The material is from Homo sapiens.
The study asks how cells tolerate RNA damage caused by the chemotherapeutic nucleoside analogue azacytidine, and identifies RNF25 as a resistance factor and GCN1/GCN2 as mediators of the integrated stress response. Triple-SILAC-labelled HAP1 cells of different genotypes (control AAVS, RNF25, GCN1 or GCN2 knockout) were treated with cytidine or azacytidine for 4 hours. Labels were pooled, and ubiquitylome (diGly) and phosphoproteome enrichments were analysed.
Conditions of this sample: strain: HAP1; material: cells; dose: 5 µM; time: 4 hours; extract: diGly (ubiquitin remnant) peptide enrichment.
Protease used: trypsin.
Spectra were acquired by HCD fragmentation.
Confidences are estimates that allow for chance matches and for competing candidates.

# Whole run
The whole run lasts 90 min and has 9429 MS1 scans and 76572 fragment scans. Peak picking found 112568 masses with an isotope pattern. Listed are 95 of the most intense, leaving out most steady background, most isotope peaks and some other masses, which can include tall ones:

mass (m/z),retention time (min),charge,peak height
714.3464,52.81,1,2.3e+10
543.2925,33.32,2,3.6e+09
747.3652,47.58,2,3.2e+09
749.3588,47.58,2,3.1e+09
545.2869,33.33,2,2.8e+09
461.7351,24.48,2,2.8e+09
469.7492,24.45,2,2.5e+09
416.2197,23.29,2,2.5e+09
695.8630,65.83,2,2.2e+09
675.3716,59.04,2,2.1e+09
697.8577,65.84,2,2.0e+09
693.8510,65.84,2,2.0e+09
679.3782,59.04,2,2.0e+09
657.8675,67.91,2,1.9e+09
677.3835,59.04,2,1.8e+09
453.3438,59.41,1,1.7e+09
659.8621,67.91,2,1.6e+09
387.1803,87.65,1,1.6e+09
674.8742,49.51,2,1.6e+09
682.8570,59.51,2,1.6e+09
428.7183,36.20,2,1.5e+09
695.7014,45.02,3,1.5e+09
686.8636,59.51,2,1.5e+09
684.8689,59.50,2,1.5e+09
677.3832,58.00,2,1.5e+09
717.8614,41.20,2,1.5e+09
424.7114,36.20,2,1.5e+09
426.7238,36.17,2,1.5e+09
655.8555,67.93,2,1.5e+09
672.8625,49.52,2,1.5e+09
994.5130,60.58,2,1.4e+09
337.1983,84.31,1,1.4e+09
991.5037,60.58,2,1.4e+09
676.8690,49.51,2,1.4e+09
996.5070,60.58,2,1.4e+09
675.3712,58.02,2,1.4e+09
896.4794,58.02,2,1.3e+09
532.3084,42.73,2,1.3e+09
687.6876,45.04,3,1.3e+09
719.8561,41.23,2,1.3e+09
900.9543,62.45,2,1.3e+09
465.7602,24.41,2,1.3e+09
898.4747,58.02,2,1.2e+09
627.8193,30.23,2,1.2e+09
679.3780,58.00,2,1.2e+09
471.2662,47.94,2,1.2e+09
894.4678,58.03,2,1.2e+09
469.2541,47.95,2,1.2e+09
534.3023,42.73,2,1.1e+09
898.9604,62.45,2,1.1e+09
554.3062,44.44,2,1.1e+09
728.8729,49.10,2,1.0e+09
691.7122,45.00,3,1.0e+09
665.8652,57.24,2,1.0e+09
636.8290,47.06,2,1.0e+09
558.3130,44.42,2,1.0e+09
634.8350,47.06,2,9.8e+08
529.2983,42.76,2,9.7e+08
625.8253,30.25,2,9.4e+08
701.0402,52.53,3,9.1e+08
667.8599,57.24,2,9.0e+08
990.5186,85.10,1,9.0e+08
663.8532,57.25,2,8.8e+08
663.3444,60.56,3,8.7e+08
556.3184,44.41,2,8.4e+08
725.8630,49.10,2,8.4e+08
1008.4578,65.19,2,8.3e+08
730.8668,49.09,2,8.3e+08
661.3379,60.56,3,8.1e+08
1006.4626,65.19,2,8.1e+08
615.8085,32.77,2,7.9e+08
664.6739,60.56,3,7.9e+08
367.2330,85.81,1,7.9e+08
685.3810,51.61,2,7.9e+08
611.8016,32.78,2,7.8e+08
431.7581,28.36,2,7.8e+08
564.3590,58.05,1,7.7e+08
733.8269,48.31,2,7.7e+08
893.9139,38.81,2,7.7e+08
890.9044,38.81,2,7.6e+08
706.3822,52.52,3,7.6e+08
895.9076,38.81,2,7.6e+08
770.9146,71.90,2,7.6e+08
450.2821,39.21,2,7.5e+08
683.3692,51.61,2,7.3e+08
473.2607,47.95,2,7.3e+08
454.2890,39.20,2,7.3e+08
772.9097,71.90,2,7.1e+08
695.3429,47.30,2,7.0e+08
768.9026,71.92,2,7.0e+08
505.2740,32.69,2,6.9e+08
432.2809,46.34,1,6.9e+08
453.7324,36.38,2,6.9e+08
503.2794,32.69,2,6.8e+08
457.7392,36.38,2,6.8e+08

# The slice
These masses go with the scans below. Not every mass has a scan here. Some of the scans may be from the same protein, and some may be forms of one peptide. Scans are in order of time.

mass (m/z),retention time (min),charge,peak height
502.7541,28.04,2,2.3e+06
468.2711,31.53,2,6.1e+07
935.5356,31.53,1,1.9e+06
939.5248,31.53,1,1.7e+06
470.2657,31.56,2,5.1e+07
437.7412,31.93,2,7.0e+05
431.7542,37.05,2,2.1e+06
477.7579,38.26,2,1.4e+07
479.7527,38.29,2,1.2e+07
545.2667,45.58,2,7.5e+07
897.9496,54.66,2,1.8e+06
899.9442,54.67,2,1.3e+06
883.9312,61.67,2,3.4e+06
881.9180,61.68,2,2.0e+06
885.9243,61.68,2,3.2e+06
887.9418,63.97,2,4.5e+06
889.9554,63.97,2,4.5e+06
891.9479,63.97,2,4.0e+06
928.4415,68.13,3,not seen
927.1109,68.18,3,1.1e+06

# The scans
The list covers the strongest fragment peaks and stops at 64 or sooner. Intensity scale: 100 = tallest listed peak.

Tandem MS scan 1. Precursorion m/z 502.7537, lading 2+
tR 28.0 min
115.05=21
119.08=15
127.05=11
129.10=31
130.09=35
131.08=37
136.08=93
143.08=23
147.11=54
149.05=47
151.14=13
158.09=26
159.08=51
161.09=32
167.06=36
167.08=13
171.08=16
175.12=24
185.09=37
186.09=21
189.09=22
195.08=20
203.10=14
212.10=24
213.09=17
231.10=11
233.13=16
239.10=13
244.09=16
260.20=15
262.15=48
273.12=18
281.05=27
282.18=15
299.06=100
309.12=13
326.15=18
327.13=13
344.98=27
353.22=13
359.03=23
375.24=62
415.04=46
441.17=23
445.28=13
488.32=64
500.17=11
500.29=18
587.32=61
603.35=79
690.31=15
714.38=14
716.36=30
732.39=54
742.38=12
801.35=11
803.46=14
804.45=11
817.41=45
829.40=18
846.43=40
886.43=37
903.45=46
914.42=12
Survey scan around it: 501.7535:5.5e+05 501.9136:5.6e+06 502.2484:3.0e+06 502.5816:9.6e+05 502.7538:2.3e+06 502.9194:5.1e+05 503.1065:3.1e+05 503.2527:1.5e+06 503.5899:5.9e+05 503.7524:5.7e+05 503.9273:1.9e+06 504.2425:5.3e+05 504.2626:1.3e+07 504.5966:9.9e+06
Identified fragments: 603.35: y5, 488.32: y4, 375.24: y3, 732.39: y6, 159.08: b2, 262.15: y2, 903.45: y8, 846.43: y7, 886.43: y8-NH3, 131.08: a2, 158.09: y1-NH3, 175.12: y1, 273.12: b3, 829.40: y7-NH3, 714.38: y6-H2O, 500.17: b5-NH3
Suggested sequence: TGNEDIISR (secure, 99%)

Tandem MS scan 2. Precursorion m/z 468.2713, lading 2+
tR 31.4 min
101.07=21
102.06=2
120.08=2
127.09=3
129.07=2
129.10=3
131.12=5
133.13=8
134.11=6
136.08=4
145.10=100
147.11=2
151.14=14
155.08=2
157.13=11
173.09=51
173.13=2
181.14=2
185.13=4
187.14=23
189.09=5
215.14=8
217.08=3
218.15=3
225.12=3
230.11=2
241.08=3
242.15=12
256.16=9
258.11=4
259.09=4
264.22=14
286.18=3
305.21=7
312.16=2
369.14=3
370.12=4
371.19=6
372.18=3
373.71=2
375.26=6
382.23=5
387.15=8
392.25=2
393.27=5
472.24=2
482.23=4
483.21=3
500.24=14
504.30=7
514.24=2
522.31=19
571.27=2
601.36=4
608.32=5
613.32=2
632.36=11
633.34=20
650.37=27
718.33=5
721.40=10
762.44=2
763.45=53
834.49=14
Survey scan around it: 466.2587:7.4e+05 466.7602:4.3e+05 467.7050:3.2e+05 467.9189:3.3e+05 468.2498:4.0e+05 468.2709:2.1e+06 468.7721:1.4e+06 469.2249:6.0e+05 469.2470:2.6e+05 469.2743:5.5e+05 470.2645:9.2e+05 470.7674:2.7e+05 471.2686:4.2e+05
Identified fragments: 145.10: a2, 763.45: y6, 173.09: b2, 650.37: y5, 101.07: Imm-Q, 633.34: y5-NH3, 522.31: y4, 151.14: y1, 264.22: y2, 834.49: y7, 500.24: int(LQEE), 242.15: int(LQ), 632.36: y5-H2O, 157.13: int(AL-CO), 133.13: y1-H2O, 387.15: int(QEE), 504.30: y4-H2O, 134.11: y1-NH3, 371.19: int(LQE), 375.26: y3-H2O, 393.27: y3, 382.23: y6++, 259.09: int(EE), 258.11: int(QE), 185.13: int(AL), 241.08: int(EE-H2O), 372.18: int(EEI), 286.18: b3, 369.14: int(QEE-H2O), 102.06: Imm-E, 155.08: b2-H2O, 230.11: int(QE-CO), 373.71: y6-NH3++
Suggested sequence: TALQEEIK(+4) (secure, 99%)

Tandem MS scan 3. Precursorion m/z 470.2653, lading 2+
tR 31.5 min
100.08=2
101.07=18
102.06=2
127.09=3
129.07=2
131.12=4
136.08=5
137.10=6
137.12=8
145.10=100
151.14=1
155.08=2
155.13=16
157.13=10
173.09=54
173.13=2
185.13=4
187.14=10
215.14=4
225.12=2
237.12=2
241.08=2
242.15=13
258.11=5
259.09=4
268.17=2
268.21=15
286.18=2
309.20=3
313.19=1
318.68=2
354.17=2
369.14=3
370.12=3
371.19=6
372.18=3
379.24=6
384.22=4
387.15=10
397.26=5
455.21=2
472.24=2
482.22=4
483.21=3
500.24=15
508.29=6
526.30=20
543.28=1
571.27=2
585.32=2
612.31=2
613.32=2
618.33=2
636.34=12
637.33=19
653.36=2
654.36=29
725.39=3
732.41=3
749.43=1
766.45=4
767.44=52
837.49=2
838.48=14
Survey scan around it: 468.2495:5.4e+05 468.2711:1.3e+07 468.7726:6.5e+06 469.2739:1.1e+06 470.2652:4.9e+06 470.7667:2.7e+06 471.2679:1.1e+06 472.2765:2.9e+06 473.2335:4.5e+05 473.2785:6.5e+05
Relative to scan 2, this peptide measures about 3.99 Da heavier. Recurring here: scan 2's b2 and b3. Shifted by that mass: scan 2's y1 to 155.13, y2 to 268.21, y3 to 397.26, y4 to 526.30, y5 to 654.36.
Identified fragments: 145.10: a2, 173.09: b2, 767.44: y6, 654.36: y5, 526.30: y4, 637.33: y5-NH3, 101.07: Imm-Q, 155.13: y1, 500.24: int(LQEE), 268.21: y2, 838.48: y7, 242.15: int(LQ), 636.34: y5-H2O, 387.15: int(QEE), 157.13: int(AL-CO), 137.12: y1-H2O, 379.24: y3-H2O, 508.29: y4-H2O, 371.19: int(LQE), 397.26: y3, 258.11: int(QE), 259.09: int(EE), 384.22: y6++, 185.13: int(AL), 369.14: int(QEE-H2O), 372.18: int(EEI), 286.18: b3, 241.08: int(EE-H2O), 268.17: b3-H2O, 102.06: Imm-E, 155.08: b2-H2O, 318.68: y5-H2O++, 354.17: int(EEI-H2O), 313.19: int(ALQ), 749.43: y6-H2O, 543.28: b5
Suggested sequence: TALQEEIK(+8) (secure, 99%)

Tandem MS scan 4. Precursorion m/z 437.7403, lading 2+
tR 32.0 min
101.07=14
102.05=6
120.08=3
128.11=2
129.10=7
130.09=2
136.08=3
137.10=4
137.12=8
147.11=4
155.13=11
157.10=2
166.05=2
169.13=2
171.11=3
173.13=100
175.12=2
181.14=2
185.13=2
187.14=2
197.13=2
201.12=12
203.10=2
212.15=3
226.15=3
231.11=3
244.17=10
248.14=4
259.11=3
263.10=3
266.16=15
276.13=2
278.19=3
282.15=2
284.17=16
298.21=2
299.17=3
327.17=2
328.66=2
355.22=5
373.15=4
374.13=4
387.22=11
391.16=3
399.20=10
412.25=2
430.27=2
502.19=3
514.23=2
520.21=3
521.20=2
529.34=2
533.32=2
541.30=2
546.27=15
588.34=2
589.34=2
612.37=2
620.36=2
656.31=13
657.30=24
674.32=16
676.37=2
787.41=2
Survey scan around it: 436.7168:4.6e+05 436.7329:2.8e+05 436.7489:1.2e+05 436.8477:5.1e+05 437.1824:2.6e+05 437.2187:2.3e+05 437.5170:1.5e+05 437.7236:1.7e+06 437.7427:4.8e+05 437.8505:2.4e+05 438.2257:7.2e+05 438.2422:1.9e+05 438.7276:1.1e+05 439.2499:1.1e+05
Identified fragments: 387.22: y7++, 244.17: y2, 129.10: y1-H2O, 355.22: y7-CH4SO++, 147.11: y1, 171.11: a2, 226.15: y2-H2O, 612.37: y6-CH4SO, 676.37: y6, 282.15: b3-CH4SO, 412.25: y4-H2O, 529.34: y5, 514.23: b5-H2O, 130.09: y1-NH3, 430.27: y4
Suggested sequence: TPM(ox)VSVPK (probable, 90%)

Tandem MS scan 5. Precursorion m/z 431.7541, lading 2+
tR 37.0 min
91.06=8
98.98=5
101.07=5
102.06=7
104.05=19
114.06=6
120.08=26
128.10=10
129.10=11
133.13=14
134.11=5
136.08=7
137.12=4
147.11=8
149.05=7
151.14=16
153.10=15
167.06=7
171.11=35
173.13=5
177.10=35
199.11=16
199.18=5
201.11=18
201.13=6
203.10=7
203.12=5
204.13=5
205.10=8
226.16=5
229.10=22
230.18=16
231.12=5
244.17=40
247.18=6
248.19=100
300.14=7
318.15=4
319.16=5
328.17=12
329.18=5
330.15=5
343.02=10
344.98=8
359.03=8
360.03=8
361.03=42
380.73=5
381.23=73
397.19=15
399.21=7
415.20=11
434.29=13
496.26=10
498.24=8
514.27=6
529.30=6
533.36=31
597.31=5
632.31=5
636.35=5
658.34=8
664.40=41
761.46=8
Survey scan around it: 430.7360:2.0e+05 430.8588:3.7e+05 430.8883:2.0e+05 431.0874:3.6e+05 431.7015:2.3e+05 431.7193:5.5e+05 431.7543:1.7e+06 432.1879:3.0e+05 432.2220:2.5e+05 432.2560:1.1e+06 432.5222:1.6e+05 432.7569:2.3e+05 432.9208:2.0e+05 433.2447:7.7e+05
Identified fragments: 248.19: y2, 381.23: y7++, 664.40: y6, 171.11: a2, 533.36: y5, 229.10: int(PM), 104.05: Imm-M, 201.11: int(PM-CO), 230.18: y2-H2O, 199.11: b2, 151.14: y1, 133.13: y1-H2O, 434.29: y4, 328.17: int(PMV), 415.20: int(PMVS), 498.24: b5-H2O, 300.14: int(MVS-H2O), 514.27: int(PMVSV), 231.12: int(MV), 330.15: b3, 597.31: b6-H2O, 203.12: int(MV-CO), 134.11: y1-NH3, 318.15: int(MVS)
Suggested sequence: TPMVSVPK(+4) (secure, 99%)

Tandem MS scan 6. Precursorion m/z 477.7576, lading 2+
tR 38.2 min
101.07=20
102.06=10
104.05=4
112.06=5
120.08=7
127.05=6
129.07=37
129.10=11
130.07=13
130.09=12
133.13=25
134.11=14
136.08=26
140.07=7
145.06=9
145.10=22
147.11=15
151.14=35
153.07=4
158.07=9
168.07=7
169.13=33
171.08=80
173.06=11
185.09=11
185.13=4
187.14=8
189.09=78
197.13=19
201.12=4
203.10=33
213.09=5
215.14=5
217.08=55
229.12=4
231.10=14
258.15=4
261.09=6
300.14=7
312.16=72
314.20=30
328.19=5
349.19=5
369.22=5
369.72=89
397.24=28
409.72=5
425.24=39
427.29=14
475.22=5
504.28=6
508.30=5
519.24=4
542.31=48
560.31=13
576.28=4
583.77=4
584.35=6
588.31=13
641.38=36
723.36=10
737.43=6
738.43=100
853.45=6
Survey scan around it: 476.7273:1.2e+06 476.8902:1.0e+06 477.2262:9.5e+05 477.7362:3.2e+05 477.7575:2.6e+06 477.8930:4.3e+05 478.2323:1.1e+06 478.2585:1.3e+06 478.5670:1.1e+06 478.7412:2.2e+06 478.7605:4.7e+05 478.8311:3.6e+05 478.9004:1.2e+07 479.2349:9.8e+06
Identified fragments: 738.43: y6, 369.72: y6++, 189.09: a2, 312.16: int(DPV), 217.08: b2, 542.31: y4, 425.24: int(PVDI), 641.38: y5, 151.14: y1, 169.13: int(PV-CO), 314.20: y2, 136.08: Imm-Y, 133.13: y1-H2O, 197.13: int(PV), 134.11: y1-NH3, 427.29: y3, 588.31: int(PVDIY), 185.09: int(DP-CO), 213.09: int(DP), 328.19: int(VDI), 201.12: int(DI-CO), 229.12: int(DI)
Suggested sequence: TDPVDIYK(+4) (secure, 99%)

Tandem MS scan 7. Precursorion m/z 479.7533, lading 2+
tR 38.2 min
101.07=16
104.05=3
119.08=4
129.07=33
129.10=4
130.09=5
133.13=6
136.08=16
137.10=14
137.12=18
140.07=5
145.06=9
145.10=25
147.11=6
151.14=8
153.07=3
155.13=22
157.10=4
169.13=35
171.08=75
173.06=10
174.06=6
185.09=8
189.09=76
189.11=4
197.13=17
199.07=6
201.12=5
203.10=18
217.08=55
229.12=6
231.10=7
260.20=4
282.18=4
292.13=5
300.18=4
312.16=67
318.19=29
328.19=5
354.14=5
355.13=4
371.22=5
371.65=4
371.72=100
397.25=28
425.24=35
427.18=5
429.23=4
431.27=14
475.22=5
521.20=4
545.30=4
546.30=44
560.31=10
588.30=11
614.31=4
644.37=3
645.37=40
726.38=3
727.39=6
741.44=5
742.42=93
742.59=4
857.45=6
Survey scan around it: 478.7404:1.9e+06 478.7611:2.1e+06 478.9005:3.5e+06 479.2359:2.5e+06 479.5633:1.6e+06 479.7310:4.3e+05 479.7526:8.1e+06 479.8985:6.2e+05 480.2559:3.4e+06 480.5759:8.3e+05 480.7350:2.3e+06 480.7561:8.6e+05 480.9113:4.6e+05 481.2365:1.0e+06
Against scan 6, the neutral mass is about 3.99 Da heavier. Recurring here: that scan's b2. Moved by the same mass: scan 6's y1 to 155.13, y2 to 318.19, y3 to 431.27, y4 to 546.30, y5 to 645.37.
Identified fragments: 371.72: y6++, 742.42: y6, 189.09: a2, 312.16: int(DPV), 217.08: b2, 546.30: y4, 645.37: y5, 425.24: int(PVDI), 169.13: int(PV-CO), 318.19: y2, 155.13: y1, 137.12: y1-H2O, 197.13: int(PV), 136.08: Imm-Y, 431.27: y3, 588.30: int(PVDIY), 199.07: b2-H2O, 229.12: int(DI), 857.45: y7, 201.12: int(DI-CO), 427.18: int(DPVD), 328.19: int(VDI), 300.18: y2-H2O, 429.23: y7++
Suggested sequence: TDPVDIYK(+8) (secure, 99%)

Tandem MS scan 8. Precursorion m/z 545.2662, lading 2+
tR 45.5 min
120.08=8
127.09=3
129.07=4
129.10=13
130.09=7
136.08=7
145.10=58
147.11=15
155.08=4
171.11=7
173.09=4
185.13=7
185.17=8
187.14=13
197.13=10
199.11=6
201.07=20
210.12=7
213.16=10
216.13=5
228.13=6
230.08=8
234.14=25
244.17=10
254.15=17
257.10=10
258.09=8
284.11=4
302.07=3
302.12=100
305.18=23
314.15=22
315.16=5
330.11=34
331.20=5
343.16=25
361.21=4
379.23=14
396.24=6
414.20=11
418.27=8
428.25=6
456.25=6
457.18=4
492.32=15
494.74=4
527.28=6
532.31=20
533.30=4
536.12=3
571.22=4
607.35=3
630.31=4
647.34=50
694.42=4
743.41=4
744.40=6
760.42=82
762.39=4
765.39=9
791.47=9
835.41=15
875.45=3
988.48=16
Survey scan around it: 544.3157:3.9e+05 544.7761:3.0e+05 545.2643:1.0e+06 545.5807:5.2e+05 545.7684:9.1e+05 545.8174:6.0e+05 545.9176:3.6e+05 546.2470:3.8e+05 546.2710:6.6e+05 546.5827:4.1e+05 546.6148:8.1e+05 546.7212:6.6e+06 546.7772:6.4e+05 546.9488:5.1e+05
Identified fragments: 302.12: a2, 760.42: y7, 647.34: y6, 330.11: b2, 343.16: int(LDN), 234.14: y2, 305.18: y3, 532.31: y5, 988.48: y8, 147.11: y1, 129.10: y1-H2O, 414.20: int(DNLA), 418.27: y4, 230.08: int(DN), 185.13: int(LA), 130.09: y1-NH3, 228.13: int(NL), 456.25: int(LDNL), 315.16: y6-H2O++, 216.13: y2-H2O, 630.31: y6-NH3, 571.22: int(C[+125.0477]LDN), 494.74: y8++, 457.18: int(C[+125.0477]LD)
Suggested sequence: TC[+125.0477]LDNLASK (probable, 90%)

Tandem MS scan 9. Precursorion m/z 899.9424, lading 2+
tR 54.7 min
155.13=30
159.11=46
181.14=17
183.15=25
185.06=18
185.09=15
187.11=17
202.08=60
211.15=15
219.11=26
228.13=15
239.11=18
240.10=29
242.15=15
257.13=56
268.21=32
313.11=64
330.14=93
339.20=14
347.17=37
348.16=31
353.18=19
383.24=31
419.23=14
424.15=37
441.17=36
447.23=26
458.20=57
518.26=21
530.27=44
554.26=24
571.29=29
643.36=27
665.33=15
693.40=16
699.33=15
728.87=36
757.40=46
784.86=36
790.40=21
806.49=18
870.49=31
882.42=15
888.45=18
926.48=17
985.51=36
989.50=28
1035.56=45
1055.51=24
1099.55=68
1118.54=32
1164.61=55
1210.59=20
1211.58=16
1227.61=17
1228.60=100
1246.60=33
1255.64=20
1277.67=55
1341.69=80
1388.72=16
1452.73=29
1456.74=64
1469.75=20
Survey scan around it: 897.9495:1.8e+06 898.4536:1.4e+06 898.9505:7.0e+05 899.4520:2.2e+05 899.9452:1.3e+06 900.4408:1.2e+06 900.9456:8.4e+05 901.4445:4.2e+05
Identified fragments: 1228.60: y10, 330.14: b3, 1341.69: y11, 1099.55: y9, 313.11: b3-NH3, 202.08: b2, 458.20: b4, 257.13: int(QQ), 1164.61: y10-CH4SO, 757.40: y6, 1035.56: y9-CH4SO, 530.27: y4, 441.17: b4-NH3, 985.51: y8, 268.21: y2, 383.24: y3, 870.49: y7, 155.13: y1, 571.29: b5, 643.36: y5, 554.26: b5-NH3, 790.40: y13-H2O++, 1210.59: y10-H2O, 1469.75: y12, 185.06: b2-NH3, 806.49: y7-CH4SO, 1211.58: y10-NH3, 693.40: y6-CH4SO, 228.13: int(LN), 242.15: int(QL)
Suggested sequence: SNQQLENDLNLM(ox)DIK(+8) (secure, 99%)

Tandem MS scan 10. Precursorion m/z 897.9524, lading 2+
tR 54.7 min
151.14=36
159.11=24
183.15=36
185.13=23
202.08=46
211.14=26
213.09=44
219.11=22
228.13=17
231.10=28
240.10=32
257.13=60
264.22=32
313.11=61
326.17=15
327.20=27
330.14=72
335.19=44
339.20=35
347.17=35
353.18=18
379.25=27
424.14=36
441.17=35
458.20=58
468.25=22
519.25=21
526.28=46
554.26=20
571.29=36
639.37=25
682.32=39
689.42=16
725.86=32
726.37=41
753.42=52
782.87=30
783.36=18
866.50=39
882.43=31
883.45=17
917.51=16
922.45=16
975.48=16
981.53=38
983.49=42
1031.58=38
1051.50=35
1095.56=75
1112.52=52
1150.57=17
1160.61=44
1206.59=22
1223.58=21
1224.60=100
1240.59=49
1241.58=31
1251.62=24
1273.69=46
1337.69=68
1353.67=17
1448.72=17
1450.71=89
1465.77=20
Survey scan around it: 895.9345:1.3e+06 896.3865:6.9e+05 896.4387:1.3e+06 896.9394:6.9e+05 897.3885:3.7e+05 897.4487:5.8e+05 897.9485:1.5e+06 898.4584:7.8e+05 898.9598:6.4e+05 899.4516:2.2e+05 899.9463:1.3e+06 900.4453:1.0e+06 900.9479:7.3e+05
Against scan 9, this peptide measures about 3.98 Da lighter. Recurring here: that scan's b2, b3, b4 and b5. Moved by the same mass: scan 9's y3 to 379.25, y4 to 526.28, y6 to 753.42, y7 to 866.50, y8 to 981.53.
Identified fragments: 1224.60: y10, 1095.56: y9, 330.14: b3, 1337.69: y11, 313.11: b3-NH3, 257.13: int(QQ), 458.20: b4, 753.42: y6, 526.28: y4, 202.08: b2, 1273.69: y11-CH4SO, 1160.61: y10-CH4SO, 682.32: b6-H2O, 866.50: y7, 981.53: y8, 571.29: b5, 151.14: y1, 441.17: b4-NH3, 264.22: y2, 379.25: y3, 639.37: y5, 1251.62: b11-H2O, 1206.59: y10-H2O, 554.26: b5-NH3, 1465.77: y12, 228.13: int(LN), 1448.72: y12-NH3, 689.42: y6-CH4SO
Suggested sequence: SNQQLENDLNLM(ox)DIK(+4) (secure, 99%)

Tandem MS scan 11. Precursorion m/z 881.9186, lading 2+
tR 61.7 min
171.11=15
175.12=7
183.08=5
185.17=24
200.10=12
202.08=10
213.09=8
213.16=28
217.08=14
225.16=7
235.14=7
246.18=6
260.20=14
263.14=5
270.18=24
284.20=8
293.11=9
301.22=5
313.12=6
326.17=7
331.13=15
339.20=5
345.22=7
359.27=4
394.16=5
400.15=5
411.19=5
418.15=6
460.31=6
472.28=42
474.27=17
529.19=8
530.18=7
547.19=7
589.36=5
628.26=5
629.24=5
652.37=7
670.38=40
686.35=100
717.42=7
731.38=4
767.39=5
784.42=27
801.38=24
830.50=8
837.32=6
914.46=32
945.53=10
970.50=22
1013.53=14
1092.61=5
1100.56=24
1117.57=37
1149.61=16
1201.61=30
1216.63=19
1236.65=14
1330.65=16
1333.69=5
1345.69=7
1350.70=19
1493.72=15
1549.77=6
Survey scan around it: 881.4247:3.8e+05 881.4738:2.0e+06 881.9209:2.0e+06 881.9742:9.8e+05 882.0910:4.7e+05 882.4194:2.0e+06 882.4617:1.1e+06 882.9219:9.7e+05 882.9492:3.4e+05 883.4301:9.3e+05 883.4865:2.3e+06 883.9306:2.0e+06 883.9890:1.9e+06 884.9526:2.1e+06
Identified fragments: 472.28: y4, 670.38: y6, 1117.57: y9, 784.42: y7, 970.50: y8, 1216.63: y10, 331.13: b3, 260.20: y2, 217.08: b2, 529.19: b5-H2O, 547.19: b5, 1345.69: y11, 530.18: b5-NH3, 326.17: int(PDI), 652.37: y6-H2O, 313.12: b3-H2O, 418.15: b4, 400.15: b4-H2O, 767.39: y7-NH3, 411.19: int(PTPD), 629.24: b6-NH3, 628.26: b6-H2O
Suggested sequence: TDNSEVFWNPTPDIK (secure, 99%)

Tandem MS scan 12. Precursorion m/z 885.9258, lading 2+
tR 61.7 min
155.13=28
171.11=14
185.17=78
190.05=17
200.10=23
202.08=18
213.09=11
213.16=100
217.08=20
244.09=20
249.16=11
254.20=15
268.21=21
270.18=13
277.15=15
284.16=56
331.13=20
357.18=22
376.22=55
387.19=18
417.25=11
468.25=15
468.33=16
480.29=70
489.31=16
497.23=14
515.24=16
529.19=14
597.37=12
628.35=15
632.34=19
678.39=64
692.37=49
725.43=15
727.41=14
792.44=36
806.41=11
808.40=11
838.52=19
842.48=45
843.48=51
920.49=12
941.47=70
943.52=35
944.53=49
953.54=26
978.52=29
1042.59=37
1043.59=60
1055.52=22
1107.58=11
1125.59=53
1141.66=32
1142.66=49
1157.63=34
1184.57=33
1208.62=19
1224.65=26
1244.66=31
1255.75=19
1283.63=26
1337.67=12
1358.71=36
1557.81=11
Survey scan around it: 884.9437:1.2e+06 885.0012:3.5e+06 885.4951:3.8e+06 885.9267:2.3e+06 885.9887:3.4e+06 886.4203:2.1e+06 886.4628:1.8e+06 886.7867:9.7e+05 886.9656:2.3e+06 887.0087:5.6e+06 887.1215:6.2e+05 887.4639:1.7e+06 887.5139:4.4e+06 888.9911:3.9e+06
Relative to scan 11, this peptide measures about 8.01 Da heavier. Shared peaks include that scan's b2 and b3. Moved by the same mass: scan 11's y2 to 268.21, y4 to 480.29, y6 to 678.39, y7 to 792.44, y8 to 978.52.
Identified fragments: 480.29: y4, 678.39: y6, 1125.59: y9, 792.44: y7, 978.52: y8, 155.13: y1, 1224.65: y10, 268.21: y2, 331.13: b3, 217.08: b2, 529.19: b5-H2O, 1107.58: y9-H2O
Suggested sequence: TDNSEVFWNPTPDIK(+8) (secure, 99%)

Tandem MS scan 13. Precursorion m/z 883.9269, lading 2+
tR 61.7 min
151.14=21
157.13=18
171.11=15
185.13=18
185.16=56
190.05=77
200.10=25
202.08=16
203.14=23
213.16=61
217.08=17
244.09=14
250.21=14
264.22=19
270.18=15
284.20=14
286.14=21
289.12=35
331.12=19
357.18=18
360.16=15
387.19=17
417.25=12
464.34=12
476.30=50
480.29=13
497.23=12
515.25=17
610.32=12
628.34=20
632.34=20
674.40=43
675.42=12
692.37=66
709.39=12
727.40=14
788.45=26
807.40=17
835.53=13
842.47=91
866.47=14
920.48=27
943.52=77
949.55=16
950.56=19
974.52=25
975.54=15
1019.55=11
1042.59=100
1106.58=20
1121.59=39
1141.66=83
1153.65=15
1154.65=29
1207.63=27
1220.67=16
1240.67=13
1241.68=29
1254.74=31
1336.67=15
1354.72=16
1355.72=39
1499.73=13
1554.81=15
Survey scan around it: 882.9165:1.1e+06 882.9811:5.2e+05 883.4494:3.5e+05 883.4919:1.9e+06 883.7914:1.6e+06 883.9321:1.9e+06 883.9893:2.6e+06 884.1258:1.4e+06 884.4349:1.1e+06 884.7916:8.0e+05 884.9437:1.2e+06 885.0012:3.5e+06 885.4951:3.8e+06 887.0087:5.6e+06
Against scan 11, this peptide measures about 4.02 Da heavier. Shared peaks include that scan's b2 and b3. Moved by the same mass: that scan's y4 to 476.30, y6 to 674.40, y7 to 788.45, y8 to 974.52, y9 to 1121.59.
Identified fragments: 476.30: y4, 674.40: y6, 1121.59: y9, 788.45: y7, 974.52: y8, 151.14: y1, 264.22: y2, 331.12: b3, 217.08: b2, 1220.67: y10
Suggested sequence: TDNSEVFWNPTPDIK(+4) (secure, 99%)

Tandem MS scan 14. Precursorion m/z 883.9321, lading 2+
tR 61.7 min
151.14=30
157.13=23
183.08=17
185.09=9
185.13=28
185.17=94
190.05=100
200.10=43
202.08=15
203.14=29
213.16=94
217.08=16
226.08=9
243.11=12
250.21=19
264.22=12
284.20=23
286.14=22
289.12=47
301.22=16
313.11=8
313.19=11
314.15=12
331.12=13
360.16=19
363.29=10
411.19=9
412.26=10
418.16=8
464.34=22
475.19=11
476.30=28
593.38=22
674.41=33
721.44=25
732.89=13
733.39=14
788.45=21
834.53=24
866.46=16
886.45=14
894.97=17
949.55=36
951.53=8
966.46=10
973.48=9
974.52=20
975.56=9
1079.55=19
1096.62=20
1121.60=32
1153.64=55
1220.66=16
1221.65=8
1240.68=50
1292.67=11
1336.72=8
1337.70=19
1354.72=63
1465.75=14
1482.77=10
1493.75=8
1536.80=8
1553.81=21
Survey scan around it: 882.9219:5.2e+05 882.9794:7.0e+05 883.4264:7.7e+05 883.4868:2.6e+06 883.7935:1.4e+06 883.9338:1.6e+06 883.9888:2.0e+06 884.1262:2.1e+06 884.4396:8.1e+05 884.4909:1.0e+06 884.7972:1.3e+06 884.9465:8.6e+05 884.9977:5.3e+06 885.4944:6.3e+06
The same precursor as scan 13 and at about the same time. Shared peaks include that scan's y1, y2, y4, y6, y7, y8, y9 and y10.
Identified fragments: 674.41: y6, 1121.60: y9, 151.14: y1, 476.30: y4, 788.45: y7, 974.52: y8, 1220.66: y10, 217.08: b2, 331.12: b3, 264.22: y2, 313.11: b3-H2O, 418.16: b4
Suggested sequence: TDNSEVFWNPTPDIK(+4) (secure, 99%)

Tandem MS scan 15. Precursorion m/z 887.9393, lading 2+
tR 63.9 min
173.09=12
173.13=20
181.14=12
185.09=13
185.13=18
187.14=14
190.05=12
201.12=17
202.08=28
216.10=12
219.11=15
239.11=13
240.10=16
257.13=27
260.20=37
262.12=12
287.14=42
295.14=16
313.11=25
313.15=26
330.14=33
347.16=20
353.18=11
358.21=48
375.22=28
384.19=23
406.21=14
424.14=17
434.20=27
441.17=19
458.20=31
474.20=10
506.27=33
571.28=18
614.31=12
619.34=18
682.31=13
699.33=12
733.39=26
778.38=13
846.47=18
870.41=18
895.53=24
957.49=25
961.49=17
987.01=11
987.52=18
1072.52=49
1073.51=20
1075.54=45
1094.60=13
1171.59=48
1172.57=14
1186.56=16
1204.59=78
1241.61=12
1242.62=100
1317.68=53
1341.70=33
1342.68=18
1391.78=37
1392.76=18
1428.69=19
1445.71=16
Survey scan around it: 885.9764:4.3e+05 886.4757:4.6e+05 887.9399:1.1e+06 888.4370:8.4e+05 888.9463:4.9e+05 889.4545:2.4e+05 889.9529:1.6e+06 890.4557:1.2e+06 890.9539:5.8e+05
Against scan 10, the neutral mass is about 20.03 Da lighter. Recurring here: scan 10's b2, b3, b4 and b5. Shifted by that mass: that scan's y4 to 506.27, y5 to 619.34, y6 to 733.39, y7 to 846.47, y8 to 961.49.
Identified fragments: 1204.59: y10, 1317.68: y11, 1075.54: y9, 260.20: y2, 506.27: y4, 330.14: b3, 458.20: b4, 375.22: y3, 202.08: b2, 733.39: y6, 313.11: b3-NH3, 441.17: b4-NH3, 1428.69: y12-NH3, 846.47: y7, 571.28: b5, 619.34: y5, 961.49: y8, 1186.56: y10-H2O, 1445.71: y12, 778.38: y13-H2O++, 682.31: b6-H2O, 474.20: int(NLMD)
Suggested sequence: SNQQLENDLNLMDIK (secure, 99%)

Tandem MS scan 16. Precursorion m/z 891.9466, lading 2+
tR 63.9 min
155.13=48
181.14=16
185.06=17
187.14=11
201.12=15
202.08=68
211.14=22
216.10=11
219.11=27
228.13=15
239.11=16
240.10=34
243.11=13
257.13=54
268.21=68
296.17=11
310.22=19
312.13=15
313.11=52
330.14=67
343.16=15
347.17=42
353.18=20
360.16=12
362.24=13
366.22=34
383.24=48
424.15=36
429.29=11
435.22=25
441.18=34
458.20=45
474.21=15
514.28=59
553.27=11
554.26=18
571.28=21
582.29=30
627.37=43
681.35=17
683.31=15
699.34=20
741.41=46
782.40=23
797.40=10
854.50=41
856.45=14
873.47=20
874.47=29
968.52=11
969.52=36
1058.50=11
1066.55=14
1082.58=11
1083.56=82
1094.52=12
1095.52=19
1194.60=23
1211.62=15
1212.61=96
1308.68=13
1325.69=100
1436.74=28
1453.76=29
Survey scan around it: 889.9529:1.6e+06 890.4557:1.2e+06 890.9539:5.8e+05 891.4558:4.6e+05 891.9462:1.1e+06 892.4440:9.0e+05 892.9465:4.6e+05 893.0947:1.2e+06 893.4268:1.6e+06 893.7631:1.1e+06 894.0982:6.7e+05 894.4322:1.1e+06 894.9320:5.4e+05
Relative to scan 15, this peptide measures about 8.01 Da heavier. Shared peaks include that scan's b2, b3, b4 and b5. Moved by the same mass: that scan's y2 to 268.21, y3 to 383.24, y4 to 514.28, y5 to 627.37, y6 to 741.41.
Identified fragments: 1325.69: y11, 1212.61: y10, 1083.56: y9, 268.21: y2, 202.08: b2, 330.14: b3, 514.28: y4, 257.13: int(QQ), 313.11: b3-NH3, 383.24: y3, 155.13: y1, 741.41: y6, 458.20: b4, 627.37: y5, 854.50: y7, 969.52: y8, 441.18: b4-NH3, 1453.76: y12, 1194.60: y10-H2O, 782.40: y13-H2O++, 571.28: b5, 554.26: b5-NH3, 185.06: b2-NH3, 474.21: int(NLMD), 343.16: int(NDL), 228.13: int(LN), 312.13: b3-H2O, 243.11: int(NQ), 360.16: int(LMD), 553.27: b5-H2O
Suggested sequence: SNQQLENDLNLMDIK(+8) (secure, 99%)

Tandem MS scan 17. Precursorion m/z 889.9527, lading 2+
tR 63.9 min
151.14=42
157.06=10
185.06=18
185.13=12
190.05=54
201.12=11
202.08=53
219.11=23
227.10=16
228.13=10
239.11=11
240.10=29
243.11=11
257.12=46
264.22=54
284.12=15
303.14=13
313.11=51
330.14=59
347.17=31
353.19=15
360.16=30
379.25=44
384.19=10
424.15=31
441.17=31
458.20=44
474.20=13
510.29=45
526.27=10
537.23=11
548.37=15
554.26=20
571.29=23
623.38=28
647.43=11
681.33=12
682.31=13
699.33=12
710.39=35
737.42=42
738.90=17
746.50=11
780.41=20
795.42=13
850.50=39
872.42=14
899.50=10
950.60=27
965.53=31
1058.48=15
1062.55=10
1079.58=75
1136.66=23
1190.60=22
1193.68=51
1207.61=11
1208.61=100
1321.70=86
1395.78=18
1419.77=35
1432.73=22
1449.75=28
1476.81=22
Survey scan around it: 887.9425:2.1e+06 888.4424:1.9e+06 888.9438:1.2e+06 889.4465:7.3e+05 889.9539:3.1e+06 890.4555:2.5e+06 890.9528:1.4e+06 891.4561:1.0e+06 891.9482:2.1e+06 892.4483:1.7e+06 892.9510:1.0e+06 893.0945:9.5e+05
Compared with scan 15, this peptide measures about 4.03 Da heavier. Shared peaks include that scan's b2, b3, b4 and b5. Moved by the same mass: that scan's y2 to 264.22, y3 to 379.25, y4 to 510.29, y5 to 623.38, y6 to 737.42.
Identified fragments: 1208.61: y10, 1321.70: y11, 1079.58: y9, 330.14: b3, 264.22: y2, 202.08: b2, 313.11: b3-NH3, 257.12: int(QQ), 510.29: y4, 458.20: b4, 379.25: y3, 151.14: y1, 737.42: y6, 850.50: y7, 441.17: b4-NH3, 965.53: y8, 360.16: int(LMD), 1449.75: y12, 623.38: y5, 571.29: b5, 1190.60: y10-H2O, 1432.73: y12-NH3, 780.41: y13-H2O++, 554.26: b5-NH3, 185.06: b2-NH3, 474.20: int(NLMD), 243.11: int(NQ), 1062.55: y9-NH3, 228.13: int(LN)
Suggested sequence: SNQQLENDLNLMDIK(+4) (secure, 99%)

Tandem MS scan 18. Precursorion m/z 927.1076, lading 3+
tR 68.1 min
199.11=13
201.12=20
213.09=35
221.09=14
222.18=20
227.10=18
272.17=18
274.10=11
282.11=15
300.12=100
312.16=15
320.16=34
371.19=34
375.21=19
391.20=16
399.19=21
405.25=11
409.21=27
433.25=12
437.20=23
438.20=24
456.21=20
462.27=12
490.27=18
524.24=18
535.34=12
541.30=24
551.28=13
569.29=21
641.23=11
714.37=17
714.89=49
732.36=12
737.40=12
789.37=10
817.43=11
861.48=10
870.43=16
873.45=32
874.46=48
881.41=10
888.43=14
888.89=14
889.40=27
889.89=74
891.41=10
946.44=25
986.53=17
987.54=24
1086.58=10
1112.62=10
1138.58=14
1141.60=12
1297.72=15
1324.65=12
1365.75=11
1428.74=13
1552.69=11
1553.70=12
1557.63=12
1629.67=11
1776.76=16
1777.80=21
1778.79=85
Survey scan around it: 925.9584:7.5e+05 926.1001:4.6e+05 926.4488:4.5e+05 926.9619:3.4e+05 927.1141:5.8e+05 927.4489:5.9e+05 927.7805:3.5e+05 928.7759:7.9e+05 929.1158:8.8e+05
Identified fragments: 300.12: b3, 1778.79: y15, 889.89: y15++, 874.46: y8, 213.09: int(PD), 371.19: a4, 320.16: int(YGV), 946.44: y16++, 438.20: b5-H2O, 541.30: a6, 399.19: b4, 569.29: b6, 222.18: y2, 456.21: b5, 227.10: int(PE), 391.20: int(GLYG), 870.43: b9-H2O, 312.16: int(PDV), 282.11: b3-H2O, 221.09: int(YG), 1138.58: y10, 199.11: int(PE-CO), 551.28: b6-H2O, 535.34: y5, 737.40: y7, 1553.70: y13 iso1, 1324.65: y12, 732.36: b7, 433.25: int(VGLY), 1552.69: y13, 641.23: int(PEC[+125.0477]GE), 789.37: b8
Suggested sequence: SPDVGLYGVIPEC[+125.0477]GETYHSDLAEAK[+4.0251] (probable, 90%)

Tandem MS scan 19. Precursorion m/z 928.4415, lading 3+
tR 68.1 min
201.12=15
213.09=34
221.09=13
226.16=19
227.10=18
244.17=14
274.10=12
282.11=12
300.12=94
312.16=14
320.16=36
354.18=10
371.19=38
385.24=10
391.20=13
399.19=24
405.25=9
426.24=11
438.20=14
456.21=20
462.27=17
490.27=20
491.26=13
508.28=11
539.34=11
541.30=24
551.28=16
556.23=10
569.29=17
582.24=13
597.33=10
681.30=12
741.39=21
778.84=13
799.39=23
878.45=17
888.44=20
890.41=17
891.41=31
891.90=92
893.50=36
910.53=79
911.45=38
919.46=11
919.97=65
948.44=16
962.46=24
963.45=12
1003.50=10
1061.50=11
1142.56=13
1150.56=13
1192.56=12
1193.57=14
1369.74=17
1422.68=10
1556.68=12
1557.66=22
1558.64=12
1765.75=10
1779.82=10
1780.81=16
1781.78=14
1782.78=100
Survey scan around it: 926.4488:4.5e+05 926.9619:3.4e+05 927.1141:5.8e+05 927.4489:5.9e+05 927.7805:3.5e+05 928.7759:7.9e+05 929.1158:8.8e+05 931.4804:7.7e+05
Compared with scan 18, this peptide measures about 4.00 Da heavier. Shared peaks include that scan's b3, b4, b5 and b6. Shifted by that mass: scan 18's y5 to 539.34, y7 to 741.39, y8 to 878.45, y10 to 1142.56, y13 to 1556.68.
Identified fragments: 1782.78: y15, 300.12: b3, 891.90: y15++, 371.19: y7++, 320.16: int(YGV), 213.09: int(PD), 399.19: b4, 541.30: a6, 741.39: y7, 456.21: b5, 888.44: b9, 226.16: y2, 227.10: int(PE), 878.45: y8, 569.29: b6, 948.44: y16++, 551.28: b6-H2O, 438.20: b5-H2O, 312.16: int(PDV), 778.84: y13++, 1142.56: y10, 391.20: int(GLYG), 221.09: int(YG), 282.11: b3-H2O, 1556.68: y13, 426.24: y4, 539.34: y5, 1765.75: y15-NH3
Suggested sequence: SPDVGLYGVIPEC[+125.0477]GETYHSDLAEAK[+8.0142] (probable, 90%)

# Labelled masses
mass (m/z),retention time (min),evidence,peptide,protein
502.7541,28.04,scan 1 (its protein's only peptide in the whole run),TGNEDIISR,FANCA (rests on one peptide)
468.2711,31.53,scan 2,TALQEEIK(+4),IQGAP1 (or a close relative)
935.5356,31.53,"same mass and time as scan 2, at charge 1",TALQEEIK(+4),IQGAP1 (or a close relative)
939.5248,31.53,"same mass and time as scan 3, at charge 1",TALQEEIK(+8),IQGAP1 (or a close relative)
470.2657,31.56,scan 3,TALQEEIK(+8),IQGAP1 (or a close relative)
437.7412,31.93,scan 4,TPM(ox)VSVPK,OSBPL8
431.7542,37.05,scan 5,TPMVSVPK(+4),OSBPL8
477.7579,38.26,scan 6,TDPVDIYK(+4),IQGAP1
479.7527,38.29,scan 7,TDPVDIYK(+8),IQGAP1
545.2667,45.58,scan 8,TC[+125.0477]LDNLASK,IQGAP1
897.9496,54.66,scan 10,SNQQLENDLNLM(ox)DIK(+4),IQGAP1
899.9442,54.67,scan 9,SNQQLENDLNLM(ox)DIK(+8),IQGAP1
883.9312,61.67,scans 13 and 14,TDNSEVFWNPTPDIK(+4),OSBPL8
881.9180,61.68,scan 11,TDNSEVFWNPTPDIK,OSBPL8
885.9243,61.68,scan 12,TDNSEVFWNPTPDIK(+8),OSBPL8
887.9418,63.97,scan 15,SNQQLENDLNLMDIK,IQGAP1
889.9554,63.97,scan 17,SNQQLENDLNLMDIK(+4),IQGAP1
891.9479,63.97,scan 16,SNQQLENDLNLMDIK(+8),IQGAP1
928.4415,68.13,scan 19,SPDVGLYGVIPEC[+125.0477]GETYHSDLAEAK[+8.0142],IQGAP1
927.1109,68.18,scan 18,SPDVGLYGVIPEC[+125.0477]GETYHSDLAEAK[+4.0251],IQGAP1

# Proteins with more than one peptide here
- Scans 2, 3, 6, 7, 8, 9, 10, 15, 16, 17, 18 and 19: 5 peptides of Ras GTPase-activating-like protein IQGAP1 (IQGAP1, P46940). These scans cover residues 648-672, 902-916, 1028-1035, 1089-1096 and 1533-1541 of its 1657 residues. 1 of the peptides could also come from a close relative.
- Scans 4, 5, 11, 12, 13 and 14: 2 peptides of Oxysterol-binding protein-related protein 8 (OSBPL8, Q9BZF1). These scans cover residues 650-664 and 774-781 of its 889 residues.